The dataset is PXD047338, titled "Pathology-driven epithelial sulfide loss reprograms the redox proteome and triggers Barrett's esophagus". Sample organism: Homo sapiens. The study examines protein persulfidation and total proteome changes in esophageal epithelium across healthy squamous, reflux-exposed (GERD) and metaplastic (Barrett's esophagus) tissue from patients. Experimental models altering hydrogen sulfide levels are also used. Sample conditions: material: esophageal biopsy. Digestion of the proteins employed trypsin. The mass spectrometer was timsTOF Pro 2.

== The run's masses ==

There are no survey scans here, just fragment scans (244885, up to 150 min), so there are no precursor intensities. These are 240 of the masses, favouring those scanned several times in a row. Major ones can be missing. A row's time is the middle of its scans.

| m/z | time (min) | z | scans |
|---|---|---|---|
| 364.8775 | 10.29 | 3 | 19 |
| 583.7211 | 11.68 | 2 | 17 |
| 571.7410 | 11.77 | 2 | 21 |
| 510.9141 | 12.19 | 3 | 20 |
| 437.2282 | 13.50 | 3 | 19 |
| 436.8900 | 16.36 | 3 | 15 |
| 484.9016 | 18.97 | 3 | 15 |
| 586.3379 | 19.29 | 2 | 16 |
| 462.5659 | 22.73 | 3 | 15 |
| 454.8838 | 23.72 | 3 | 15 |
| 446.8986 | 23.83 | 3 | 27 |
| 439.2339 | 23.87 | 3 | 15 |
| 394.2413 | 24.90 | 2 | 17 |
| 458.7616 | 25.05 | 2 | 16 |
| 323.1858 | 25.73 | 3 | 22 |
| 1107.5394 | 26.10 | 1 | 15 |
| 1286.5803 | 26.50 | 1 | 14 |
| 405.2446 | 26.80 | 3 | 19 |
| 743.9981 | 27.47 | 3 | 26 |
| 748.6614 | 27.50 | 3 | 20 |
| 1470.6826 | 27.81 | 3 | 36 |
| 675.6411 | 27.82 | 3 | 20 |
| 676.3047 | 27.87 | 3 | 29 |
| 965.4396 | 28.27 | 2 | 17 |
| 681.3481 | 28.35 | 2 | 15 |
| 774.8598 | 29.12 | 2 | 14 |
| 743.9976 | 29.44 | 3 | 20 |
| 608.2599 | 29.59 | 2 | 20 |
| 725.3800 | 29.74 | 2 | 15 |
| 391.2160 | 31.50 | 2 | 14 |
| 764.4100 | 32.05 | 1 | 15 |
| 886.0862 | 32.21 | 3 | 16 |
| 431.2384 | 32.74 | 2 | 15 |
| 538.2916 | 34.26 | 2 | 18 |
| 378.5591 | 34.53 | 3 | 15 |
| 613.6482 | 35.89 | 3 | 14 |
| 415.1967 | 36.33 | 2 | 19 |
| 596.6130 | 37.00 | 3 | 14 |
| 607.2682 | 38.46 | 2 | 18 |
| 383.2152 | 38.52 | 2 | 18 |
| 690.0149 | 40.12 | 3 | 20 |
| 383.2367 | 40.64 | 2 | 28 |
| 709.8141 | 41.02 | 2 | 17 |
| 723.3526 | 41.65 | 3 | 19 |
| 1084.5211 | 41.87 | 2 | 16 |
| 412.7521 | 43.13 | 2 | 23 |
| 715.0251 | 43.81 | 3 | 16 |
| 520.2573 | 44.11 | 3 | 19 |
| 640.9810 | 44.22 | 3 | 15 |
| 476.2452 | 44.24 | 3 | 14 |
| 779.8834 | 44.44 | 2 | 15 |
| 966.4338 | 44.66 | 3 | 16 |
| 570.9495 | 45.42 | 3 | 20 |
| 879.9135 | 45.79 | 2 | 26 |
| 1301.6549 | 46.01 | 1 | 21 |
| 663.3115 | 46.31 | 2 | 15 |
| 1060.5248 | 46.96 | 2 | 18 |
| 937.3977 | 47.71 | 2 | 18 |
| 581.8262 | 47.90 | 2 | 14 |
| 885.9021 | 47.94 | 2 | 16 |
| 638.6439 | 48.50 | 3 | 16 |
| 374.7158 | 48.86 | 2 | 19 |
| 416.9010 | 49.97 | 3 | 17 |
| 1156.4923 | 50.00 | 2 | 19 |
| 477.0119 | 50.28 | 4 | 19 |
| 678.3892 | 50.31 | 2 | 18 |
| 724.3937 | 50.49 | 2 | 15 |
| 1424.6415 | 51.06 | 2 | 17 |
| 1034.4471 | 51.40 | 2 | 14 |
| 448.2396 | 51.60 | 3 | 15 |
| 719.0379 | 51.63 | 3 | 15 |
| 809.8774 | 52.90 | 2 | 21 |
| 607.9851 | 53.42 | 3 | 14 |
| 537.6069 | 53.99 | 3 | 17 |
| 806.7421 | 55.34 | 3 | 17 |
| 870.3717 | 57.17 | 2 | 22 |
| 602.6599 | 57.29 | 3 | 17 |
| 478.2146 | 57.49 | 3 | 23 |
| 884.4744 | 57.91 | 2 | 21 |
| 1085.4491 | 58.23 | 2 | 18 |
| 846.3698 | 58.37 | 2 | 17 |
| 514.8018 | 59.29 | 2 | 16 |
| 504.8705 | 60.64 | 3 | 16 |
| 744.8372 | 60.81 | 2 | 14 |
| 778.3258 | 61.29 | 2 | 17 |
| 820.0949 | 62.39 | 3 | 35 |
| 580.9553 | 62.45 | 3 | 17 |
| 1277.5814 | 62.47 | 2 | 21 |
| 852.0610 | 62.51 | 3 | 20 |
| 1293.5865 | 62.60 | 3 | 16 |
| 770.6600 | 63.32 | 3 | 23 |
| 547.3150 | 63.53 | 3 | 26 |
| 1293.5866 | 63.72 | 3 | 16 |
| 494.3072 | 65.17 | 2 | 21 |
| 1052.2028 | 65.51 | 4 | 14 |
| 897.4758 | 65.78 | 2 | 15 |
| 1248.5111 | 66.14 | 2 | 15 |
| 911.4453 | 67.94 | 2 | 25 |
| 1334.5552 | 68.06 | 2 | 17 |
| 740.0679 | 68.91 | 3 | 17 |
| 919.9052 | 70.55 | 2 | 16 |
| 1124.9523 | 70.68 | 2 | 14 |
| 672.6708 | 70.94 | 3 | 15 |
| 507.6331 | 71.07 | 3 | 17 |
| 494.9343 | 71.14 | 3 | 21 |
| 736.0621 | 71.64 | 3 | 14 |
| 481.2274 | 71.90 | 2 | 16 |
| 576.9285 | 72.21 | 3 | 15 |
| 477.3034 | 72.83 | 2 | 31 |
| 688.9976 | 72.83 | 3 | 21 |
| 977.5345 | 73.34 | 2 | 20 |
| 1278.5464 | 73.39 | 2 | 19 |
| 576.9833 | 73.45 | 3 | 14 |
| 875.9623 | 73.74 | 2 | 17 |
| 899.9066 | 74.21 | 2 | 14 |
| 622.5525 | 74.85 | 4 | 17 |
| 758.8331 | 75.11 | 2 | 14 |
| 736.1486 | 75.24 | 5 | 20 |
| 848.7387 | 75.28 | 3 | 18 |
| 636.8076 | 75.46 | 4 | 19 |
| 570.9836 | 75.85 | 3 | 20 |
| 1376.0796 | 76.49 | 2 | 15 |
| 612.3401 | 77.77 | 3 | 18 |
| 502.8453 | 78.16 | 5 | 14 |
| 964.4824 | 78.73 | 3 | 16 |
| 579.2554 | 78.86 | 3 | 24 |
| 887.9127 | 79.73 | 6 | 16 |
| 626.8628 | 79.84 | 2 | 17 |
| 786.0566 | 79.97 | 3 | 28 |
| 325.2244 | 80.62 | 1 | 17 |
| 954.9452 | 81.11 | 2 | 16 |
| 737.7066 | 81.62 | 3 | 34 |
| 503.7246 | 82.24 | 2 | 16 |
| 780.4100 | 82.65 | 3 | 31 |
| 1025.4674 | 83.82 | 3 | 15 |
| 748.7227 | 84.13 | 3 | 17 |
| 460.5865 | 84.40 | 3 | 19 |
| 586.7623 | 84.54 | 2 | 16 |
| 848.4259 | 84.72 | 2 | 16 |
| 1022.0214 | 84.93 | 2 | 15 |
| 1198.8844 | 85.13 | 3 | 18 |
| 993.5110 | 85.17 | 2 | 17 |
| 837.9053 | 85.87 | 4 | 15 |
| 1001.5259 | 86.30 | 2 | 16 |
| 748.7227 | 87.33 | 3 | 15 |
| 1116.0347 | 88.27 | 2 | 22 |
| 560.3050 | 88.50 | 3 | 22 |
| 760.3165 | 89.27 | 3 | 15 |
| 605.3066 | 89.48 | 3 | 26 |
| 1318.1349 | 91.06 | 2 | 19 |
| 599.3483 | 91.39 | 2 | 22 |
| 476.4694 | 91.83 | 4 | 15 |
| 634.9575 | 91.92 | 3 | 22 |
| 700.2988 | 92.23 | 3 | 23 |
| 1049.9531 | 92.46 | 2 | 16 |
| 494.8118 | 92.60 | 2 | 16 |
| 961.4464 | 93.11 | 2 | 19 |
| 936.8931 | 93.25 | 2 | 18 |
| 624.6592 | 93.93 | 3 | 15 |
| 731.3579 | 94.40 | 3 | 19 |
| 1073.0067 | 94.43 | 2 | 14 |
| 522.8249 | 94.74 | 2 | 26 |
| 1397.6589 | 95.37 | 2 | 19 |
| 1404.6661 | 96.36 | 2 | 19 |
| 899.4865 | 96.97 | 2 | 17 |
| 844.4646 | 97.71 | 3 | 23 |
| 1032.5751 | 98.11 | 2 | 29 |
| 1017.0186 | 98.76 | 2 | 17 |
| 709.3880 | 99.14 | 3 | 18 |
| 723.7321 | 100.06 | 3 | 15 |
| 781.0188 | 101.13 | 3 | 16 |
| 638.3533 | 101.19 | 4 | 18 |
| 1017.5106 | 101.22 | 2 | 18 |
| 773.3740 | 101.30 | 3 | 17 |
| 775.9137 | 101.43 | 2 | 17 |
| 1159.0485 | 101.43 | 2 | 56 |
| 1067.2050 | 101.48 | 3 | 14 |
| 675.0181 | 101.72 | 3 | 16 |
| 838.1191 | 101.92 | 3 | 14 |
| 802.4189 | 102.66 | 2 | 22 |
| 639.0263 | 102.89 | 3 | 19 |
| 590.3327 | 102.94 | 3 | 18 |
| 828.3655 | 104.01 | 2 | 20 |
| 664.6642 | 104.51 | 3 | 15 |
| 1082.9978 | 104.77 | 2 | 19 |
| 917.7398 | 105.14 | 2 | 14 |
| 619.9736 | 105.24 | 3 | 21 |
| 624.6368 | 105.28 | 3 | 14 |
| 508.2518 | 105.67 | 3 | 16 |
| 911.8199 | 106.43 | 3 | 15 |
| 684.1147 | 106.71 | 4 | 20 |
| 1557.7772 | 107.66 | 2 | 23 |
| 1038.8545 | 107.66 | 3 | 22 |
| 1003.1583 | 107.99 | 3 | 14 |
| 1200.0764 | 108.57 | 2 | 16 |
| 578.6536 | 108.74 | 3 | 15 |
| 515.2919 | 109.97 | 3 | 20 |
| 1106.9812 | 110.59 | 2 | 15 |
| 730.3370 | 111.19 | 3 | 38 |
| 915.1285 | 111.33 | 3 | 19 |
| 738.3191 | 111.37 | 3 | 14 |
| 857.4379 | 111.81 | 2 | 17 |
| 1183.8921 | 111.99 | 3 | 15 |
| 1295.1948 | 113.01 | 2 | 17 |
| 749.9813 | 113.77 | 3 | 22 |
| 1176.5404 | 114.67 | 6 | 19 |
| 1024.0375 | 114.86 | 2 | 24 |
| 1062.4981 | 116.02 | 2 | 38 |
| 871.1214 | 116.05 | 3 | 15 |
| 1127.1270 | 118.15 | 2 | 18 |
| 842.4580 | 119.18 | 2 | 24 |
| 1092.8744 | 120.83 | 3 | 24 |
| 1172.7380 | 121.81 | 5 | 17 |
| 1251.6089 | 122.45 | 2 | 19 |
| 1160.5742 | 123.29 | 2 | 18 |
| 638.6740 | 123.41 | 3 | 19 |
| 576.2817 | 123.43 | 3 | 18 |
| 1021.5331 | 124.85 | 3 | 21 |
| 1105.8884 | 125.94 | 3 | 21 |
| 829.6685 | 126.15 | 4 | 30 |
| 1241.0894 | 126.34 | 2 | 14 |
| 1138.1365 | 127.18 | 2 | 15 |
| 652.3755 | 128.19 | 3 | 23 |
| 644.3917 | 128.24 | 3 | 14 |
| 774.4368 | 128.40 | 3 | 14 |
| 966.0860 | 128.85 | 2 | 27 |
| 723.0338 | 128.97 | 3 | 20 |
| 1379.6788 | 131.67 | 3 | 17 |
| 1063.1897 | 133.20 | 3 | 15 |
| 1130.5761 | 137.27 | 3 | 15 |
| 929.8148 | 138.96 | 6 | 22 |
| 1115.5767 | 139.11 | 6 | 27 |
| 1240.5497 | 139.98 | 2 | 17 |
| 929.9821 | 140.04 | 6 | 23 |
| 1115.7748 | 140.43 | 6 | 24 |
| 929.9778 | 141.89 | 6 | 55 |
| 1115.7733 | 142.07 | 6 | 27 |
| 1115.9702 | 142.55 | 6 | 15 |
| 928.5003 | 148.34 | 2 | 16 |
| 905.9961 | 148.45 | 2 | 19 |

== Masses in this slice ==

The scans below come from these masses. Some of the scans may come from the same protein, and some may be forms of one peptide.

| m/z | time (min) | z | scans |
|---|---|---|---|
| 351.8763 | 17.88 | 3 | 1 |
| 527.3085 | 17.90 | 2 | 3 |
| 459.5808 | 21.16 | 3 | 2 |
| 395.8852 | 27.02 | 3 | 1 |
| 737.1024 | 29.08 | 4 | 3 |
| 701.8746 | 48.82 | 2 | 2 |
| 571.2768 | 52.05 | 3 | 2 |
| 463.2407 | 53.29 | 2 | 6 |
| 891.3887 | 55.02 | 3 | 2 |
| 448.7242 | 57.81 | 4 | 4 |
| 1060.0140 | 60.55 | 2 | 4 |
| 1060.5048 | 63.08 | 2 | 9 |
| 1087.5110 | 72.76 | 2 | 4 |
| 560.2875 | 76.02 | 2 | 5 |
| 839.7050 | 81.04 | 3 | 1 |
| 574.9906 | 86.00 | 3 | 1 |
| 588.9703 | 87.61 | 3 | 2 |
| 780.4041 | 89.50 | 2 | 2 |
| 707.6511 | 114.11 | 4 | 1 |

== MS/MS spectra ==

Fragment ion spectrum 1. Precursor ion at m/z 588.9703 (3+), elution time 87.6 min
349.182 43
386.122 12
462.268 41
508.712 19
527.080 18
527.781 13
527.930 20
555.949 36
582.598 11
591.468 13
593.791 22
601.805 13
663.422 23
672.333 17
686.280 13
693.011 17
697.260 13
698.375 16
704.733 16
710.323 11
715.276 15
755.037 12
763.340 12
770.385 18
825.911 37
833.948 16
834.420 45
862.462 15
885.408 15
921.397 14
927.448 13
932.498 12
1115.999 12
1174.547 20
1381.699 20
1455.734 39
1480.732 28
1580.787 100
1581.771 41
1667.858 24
Sequence: AIVAIENPADVSVISSR and an aluminium ion in place of three protons (+23.958 Da), position not fixed by the fragments (possible, 40%)
Source protein: Small ribosomal subunit protein uS2 (RPSA, P08865) (or a close relative), if the peptide is right
Identified fragments: 349.182 is y3, 462.268 is y4, 862.462 is y8, 1580.787 is y15

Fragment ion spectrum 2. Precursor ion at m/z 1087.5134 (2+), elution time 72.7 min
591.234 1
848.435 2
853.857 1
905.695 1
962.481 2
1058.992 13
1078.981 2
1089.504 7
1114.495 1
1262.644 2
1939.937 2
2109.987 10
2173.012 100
Sequence: SFM(ox)ESGGTVLSTNWSDVGKR (possible, 60%)
Source protein: Protein SGT1 homolog (SUGT1, Q9Y2Z0), if the peptide is right
Identified fragments: 1078.981 is prec-NH3 2+, 1262.644 is y11, 1939.937 is y18

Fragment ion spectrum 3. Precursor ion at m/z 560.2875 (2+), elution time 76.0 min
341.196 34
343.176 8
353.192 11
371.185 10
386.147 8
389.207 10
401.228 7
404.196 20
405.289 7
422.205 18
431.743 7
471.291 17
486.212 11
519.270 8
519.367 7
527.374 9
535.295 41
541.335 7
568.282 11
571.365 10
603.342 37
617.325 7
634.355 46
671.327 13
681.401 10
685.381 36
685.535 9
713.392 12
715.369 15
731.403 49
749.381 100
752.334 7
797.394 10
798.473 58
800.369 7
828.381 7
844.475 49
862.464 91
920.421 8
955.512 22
Sequence: (ac)-SGALDVLQM(ox)K (confident, 99%)
Source protein: Small ribosomal subunit protein uS2 (RPSA, P08865) (or a close relative)
Identified fragments: 371.185 is b4, 404.196 is y3-H2O, 422.205 is y3, 431.743 is y7 2+, 471.291 is y4-CH4SO, 486.212 is b5, 535.295 is y4, 617.325 is y5-NH3, 634.355 is y5, 685.381 is y6-CH4SO, 749.381 is y6, 862.464 is y7

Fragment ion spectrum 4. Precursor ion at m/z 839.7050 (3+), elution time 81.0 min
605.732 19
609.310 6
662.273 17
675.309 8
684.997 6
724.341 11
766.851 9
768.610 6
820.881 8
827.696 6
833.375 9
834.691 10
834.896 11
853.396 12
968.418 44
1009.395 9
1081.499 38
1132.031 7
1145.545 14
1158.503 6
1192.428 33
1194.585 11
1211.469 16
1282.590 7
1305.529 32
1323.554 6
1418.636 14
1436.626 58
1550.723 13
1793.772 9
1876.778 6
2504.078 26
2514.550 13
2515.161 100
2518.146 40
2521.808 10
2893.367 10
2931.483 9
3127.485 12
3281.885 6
Sequence: SSRPSM(diox)DSEGGSLLLDEDSEVFK (unlikely, 35%)
Source protein: PDZ and LIM domain protein 2 (PDLIM2, Q96JY6), if the peptide is right
Identified fragments: 605.732 is b12 2+, 662.273 is b13 2+, 724.341 is y6, 766.851 is b15-NH3 2+, 853.396 is y7, 968.418 is y8, 1009.395 is b9, 1081.499 is y9, 1194.585 is y10, 1305.529 is b13-H2O, 1323.554 is b13, 1418.636 is b14-H2O, 1436.626 is b14, 1793.772 is b17

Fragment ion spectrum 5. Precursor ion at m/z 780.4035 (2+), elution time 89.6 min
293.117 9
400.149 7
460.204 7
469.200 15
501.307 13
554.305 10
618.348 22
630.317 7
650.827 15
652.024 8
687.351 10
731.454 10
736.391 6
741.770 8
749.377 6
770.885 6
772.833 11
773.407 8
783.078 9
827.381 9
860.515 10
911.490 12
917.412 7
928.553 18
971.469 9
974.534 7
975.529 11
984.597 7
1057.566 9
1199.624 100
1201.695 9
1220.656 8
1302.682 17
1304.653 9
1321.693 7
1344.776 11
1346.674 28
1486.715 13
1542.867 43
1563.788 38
Sequence: SVASDSLQGLLQDAR (probable, 90%)
Source protein: ATP-dependent RNA helicase homolog DQX1 (DQX1, Q8TE96)
Identified fragments: 460.204 is b5, 687.351 is y13 2+, 827.381 is b9-H2O, 1199.624 is b12, 1302.682 is y12

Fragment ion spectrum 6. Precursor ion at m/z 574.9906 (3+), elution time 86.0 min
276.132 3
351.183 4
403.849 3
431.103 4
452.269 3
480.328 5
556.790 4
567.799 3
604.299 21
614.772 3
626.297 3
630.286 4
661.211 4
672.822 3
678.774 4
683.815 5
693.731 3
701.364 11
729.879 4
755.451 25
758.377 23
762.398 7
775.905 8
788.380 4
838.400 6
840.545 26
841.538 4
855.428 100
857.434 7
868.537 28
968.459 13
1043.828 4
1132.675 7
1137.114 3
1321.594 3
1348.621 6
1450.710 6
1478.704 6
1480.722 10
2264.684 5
Sequence: LRPLFQLPGPSAAAER (probable, 90%)
Source protein: Protein phosphatase 1 regulatory subunit 3G (PPP1R3G, B7ZBB8)
Identified fragments: 276.132 is int(FQ), 351.183 is y7 2+, 480.328 is b4, 604.299 is y6, 701.364 is y7, 755.451 is b6, 758.377 is y8, 838.400 is y9-NH3, 840.545 is a7, 855.428 is y9, 868.537 is b7

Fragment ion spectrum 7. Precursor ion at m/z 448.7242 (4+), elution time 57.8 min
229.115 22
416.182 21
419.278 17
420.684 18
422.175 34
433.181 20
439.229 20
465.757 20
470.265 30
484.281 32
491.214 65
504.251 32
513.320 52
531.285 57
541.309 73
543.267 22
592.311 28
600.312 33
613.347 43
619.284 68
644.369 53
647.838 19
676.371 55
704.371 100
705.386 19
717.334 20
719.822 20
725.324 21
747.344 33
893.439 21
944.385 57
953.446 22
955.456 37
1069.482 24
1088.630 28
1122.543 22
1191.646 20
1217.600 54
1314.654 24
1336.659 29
Sequence: unassigned

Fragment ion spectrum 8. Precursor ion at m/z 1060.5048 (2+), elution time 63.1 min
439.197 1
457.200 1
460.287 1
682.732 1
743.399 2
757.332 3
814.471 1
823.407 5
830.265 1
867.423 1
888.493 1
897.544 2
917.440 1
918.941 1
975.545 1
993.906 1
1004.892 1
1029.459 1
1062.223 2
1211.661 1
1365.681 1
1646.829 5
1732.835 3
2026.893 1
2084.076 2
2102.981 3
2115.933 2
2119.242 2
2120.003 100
Sequence: SQATSPGQTN(deam)GDSSLEVLATR (likely, 80%); else SQATSPGQ(deam)TNGDSSLEVLATR (unlikely, 5%)
Source protein: PDZ and LIM domain protein 2 (PDLIM2, Q96JY6)
Identified fragments for the first candidate: 457.200 is b5-H2O, 460.287 is y4, 823.407 is y16 2+, 917.440 is y18 2+, 975.545 is y9, 1732.835 is y17, 2120.003 is prec

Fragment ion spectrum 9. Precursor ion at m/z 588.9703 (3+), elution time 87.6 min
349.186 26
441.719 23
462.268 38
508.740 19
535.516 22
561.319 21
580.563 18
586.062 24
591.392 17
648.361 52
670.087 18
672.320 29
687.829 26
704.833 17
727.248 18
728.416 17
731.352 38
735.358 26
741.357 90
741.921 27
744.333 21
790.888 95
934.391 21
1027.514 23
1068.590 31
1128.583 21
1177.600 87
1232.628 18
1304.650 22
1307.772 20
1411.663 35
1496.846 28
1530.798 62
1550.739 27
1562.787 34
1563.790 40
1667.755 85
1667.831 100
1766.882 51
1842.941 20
Sequence: AIVAIENPADVSVISSR + an aluminium ion in place of three protons (+23.958 Da) (site open) (possible, 40%)
Source protein: Small ribosomal subunit protein uS2 (RPSA, P08865) (or a close relative), if the peptide is right
Identified fragments: 349.186 is y3, 462.268 is y4, 648.361 is y6, 735.358 is b7, 741.357 is y14 2+, 790.888 is y15 2+, 1562.787 is y15-H2O, 1563.790 is y15-NH3

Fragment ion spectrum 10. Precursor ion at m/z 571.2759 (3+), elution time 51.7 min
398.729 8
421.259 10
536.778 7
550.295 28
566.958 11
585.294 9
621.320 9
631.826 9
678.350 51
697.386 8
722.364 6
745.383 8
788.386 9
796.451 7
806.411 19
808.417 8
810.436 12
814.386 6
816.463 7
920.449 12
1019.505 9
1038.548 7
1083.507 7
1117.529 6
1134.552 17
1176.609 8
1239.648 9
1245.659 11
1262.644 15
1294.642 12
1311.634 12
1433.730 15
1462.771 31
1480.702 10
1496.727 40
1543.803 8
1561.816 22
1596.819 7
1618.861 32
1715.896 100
Sequence: not identified

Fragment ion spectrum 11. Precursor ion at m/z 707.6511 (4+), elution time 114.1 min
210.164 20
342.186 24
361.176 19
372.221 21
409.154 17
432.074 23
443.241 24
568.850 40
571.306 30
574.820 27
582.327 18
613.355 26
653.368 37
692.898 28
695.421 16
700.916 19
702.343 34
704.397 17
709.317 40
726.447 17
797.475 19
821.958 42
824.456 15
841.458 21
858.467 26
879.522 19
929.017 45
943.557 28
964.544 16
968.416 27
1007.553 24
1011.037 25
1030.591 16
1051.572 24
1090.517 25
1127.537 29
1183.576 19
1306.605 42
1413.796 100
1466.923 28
Sequence: EIKEVIELPVKHPELFEALGIAQPK (possible, 60%)
Source protein: 26S proteasome regulatory subunit 8 (PSMC5, P62195), if the peptide is right
Identified fragments: 372.221 is y3, 613.355 is y6, 726.447 is y7, 797.475 is y8, 841.458 is b7, 929.017 is y17-NH3 2+, 1007.553 is b17-NH3 2+, 1051.572 is b18 2+

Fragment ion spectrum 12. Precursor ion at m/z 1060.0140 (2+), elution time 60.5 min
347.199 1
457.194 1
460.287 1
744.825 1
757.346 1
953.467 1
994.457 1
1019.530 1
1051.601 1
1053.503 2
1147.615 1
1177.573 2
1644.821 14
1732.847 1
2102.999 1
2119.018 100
Sequence: SQATSPGQTNGDSSLEVLATR (probable, 90%)
Source protein: PDZ and LIM domain protein 2 (PDLIM2, Q96JY6)
Identified fragments: 347.199 is y3, 460.287 is y4, 757.346 is b8, 1147.615 is y11, 1644.821 is y16, 2119.018 is prec

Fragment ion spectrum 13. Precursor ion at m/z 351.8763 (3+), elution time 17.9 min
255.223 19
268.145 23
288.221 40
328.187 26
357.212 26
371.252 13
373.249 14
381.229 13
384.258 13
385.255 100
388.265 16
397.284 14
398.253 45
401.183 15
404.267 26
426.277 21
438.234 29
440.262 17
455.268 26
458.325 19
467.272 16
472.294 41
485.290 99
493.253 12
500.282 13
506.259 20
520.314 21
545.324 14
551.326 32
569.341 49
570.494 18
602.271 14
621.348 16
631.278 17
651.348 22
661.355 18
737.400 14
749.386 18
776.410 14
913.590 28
Sequence: IRQSPSPLR (confident, 99%)
Source protein: PDZ and LIM domain protein 2 (PDLIM2, Q96JY6)
Identified fragments: 381.229 is b3-NH3, 385.255 is y3, 398.253 is b3, 440.262 is b8 2+, 455.268 is y4-NH3, 467.272 is b4-H2O, 472.294 is y4, 485.290 is b4, 551.326 is y5-H2O, 569.341 is y5, 651.348 is b6-H2O, 749.386 is b7-NH3

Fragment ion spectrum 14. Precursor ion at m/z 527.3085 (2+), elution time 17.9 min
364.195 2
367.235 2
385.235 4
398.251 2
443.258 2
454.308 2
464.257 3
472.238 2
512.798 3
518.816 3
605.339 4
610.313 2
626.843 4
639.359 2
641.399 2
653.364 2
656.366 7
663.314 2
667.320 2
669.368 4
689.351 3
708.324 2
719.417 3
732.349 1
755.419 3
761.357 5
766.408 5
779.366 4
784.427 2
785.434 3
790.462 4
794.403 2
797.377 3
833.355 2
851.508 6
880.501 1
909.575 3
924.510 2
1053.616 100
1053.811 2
Sequence: IRQSPSPLR (probable, 90%)
Source protein: PDZ and LIM domain protein 2 (PDLIM2, Q96JY6)
Identified fragments: 398.251 is b3, 656.366 is y6, 669.368 is b6, 766.408 is b7, 784.427 is y7, 1053.616 is prec

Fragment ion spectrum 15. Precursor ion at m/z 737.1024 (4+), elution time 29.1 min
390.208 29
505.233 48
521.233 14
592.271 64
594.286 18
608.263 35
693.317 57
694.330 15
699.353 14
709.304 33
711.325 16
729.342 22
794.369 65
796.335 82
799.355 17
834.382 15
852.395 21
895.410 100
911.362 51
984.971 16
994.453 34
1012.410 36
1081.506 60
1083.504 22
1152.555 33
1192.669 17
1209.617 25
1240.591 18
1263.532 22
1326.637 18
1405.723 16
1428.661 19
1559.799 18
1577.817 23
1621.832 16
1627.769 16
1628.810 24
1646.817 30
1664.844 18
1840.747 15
Sequence: QEKPAEKPAETPVATSPTATDSTSGDSSR (probable, 90%)
Source protein: UV excision repair protein RAD23 homolog B (RAD23B, P54727)
Identified fragments: 521.233 is y5, 608.263 is y6, 709.304 is y7, 796.335 is y8, 895.410 is b27 3+, 911.362 is y9, 1012.410 is y10, 1209.617 is b11, 1263.532 is y13-H2O, 1405.723 is b13, 1559.799 is b15-H2O, 1577.817 is b15, 1646.817 is b16-H2O, 1664.844 is b16

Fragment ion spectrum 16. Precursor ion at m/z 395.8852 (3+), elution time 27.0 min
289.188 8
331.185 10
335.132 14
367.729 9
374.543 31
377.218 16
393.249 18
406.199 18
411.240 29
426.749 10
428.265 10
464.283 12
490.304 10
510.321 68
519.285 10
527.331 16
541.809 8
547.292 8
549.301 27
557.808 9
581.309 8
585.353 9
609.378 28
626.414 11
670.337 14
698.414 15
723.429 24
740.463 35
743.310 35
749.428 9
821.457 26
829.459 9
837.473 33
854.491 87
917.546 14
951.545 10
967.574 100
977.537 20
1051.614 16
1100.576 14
Sequence: AM(ox)LNNVVRPR (confident, 99%)
Source protein: Protein HTATIP2 (HTATIP2, Q9BUP3)
Identified fragments: 411.240 is y3-NH3, 428.265 is y3, 510.321 is y4-NH3, 527.331 is y4, 549.301 is y9-NH3 2+, 557.808 is y9 2+, 609.378 is y5-NH3, 626.414 is y5, 723.429 is y6-NH3, 740.463 is y6, 837.473 is y7-NH3, 854.491 is y7, 967.574 is y8

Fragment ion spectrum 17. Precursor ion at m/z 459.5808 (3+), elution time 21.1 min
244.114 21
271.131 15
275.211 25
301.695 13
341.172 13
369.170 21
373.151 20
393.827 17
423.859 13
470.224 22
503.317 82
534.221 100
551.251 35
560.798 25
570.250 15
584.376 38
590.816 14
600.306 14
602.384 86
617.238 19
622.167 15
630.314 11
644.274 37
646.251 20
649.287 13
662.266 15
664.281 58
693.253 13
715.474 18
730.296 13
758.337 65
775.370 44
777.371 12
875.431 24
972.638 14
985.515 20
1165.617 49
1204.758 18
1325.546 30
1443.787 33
Sequence: KEM(ox)EQLVLDKK (probable, 90%)
Source protein: Synapse-associated protein 1 (SYAP1, Q96A49)
Identified fragments: 275.211 is y2, 301.695 is y5 2+, 470.224 is b4-CH4SO, 503.317 is y4, 534.221 is b4, 584.376 is y5-H2O, 602.384 is y5, 644.274 is b5-H2O, 715.474 is y6, 758.337 is b6-NH3, 775.370 is b6

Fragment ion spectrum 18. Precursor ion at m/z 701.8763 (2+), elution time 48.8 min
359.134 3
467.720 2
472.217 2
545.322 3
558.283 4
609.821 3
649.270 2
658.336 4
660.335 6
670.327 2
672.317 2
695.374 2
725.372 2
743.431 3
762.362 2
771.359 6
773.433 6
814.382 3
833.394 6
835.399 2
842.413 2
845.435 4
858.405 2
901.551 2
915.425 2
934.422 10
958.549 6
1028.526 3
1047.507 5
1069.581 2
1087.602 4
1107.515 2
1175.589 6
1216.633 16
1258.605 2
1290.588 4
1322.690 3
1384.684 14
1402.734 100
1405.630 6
Sequence: SVEEGKIDGIIDK (confident, 99%)
Source protein: Synapse-associated protein 1 (SYAP1, Q96A49)
Identified fragments: 545.322 is y5, 725.372 is b7-H2O, 773.433 is y7, 858.405 is b8, 901.551 is y8, 915.425 is b9, 958.549 is y9, 1028.526 is b10, 1069.581 is y10-H2O, 1087.602 is y10, 1216.633 is y11, 1402.734 is prec

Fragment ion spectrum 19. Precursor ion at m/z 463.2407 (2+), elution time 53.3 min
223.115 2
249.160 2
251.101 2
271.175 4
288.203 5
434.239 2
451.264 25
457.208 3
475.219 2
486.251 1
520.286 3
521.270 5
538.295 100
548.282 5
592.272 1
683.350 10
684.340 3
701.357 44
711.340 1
Sequence: (pyro)-QLYPFFK (probable, 90%)
Source protein: Epithelial cell-transforming sequence 2 oncogene-like (ECT2L, Q008S8)
Identified fragments: 521.270 is y4-NH3, 538.295 is y4, 684.340 is y5-NH3, 701.357 is y5

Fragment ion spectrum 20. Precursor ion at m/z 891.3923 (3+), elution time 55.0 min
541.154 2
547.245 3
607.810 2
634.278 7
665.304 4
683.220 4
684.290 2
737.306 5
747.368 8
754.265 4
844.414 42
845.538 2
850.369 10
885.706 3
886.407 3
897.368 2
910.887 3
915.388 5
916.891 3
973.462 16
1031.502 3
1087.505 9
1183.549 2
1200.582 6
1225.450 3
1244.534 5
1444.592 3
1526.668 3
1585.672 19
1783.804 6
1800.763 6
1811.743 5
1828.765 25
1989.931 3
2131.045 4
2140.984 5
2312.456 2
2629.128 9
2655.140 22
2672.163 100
Sequence: YDDM(ox)AAAM(ox)KNVTELNEPLSNEER (probable, 90%)
Source protein: 14-3-3 protein gamma (YWHAG, P61981)
Identified fragments: 541.154 is b4, 547.245 is y4, 634.278 is y5, 747.368 is y6, 754.265 is b7, 844.414 is y7, 850.369 is b15 2+, 885.706 is prec-NH3 3+, 973.462 is y8, 1087.505 is y9, 1183.549 is y10-NH3, 1200.582 is y10, 1585.672 is b14, 1800.763 is a16, 1811.743 is b16-NH3, 1828.765 is b16, 1989.931 is y17, 2672.163 is prec

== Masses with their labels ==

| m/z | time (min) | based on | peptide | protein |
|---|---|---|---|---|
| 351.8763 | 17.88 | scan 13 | IRQSPSPLR | PDLIM2 |
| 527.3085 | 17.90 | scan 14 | IRQSPSPLR | PDLIM2 |
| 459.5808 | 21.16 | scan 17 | KEM(ox)EQLVLDKK | SYAP1 |
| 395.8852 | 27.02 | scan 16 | AM(ox)LNNVVRPR | HTATIP2 |
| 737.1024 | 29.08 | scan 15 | QEKPAEKPAETPVATSPTATDSTSGDSSR | RAD23B |
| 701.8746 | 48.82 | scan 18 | SVEEGKIDGIIDK | SYAP1 |
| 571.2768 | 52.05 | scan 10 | no label | - |
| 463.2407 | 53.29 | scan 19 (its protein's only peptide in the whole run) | (pyro)-QLYPFFK | ECT2L (rests on one peptide) |
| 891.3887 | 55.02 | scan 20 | YDDM(ox)AAAM(ox)KNVTELNEPLSNEER | YWHAG |
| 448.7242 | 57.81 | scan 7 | no label | - |
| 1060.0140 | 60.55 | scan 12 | SQATSPGQTNGDSSLEVLATR | PDLIM2 |
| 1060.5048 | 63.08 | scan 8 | SQATSPGQTN(deam)GDSSLEVLATR (site uncertain) | PDLIM2 |
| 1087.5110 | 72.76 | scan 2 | SFM(ox)ESGGTVLSTNWSDVGKR (uncertain) | SUGT1, if the peptide is right |
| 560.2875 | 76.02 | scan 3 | (ac)-SGALDVLQM(ox)K | RPSA (or a close relative) |
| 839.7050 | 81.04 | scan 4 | SSRPSM(diox)DSEGGSLLLDEDSEVFK (only a guess) | PDLIM2, if the peptide is right |
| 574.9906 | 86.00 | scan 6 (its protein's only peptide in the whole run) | LRPLFQLPGPSAAAER | PPP1R3G (rests on one peptide) |
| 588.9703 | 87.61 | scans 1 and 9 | AIVAIENPADVSVISSR with an aluminium ion in place of three protons (+23.958 Da) (unlocalised) (only a guess) | RPSA (or a close relative), if the peptide is right |
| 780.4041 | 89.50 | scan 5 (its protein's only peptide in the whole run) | SVASDSLQGLLQDAR | DQX1 (rests on one peptide) |
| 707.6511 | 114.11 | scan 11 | EIKEVIELPVKHPELFEALGIAQPK (uncertain) | PSMC5, if the peptide is right |

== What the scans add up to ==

- Scans 8, 12, 13 and 14: 2 peptides of PDZ and LIM domain protein 2 (PDLIM2, Q96JY6). These scans cover residues 69-77 and 83-103 of its 352 residues. Scan 4 may belong here too.
- Scans 17 and 18: 2 peptides of Synapse-associated protein 1 (SYAP1, Q96A49). These scans cover residues 86-98 and 292-302 of its 352 residues.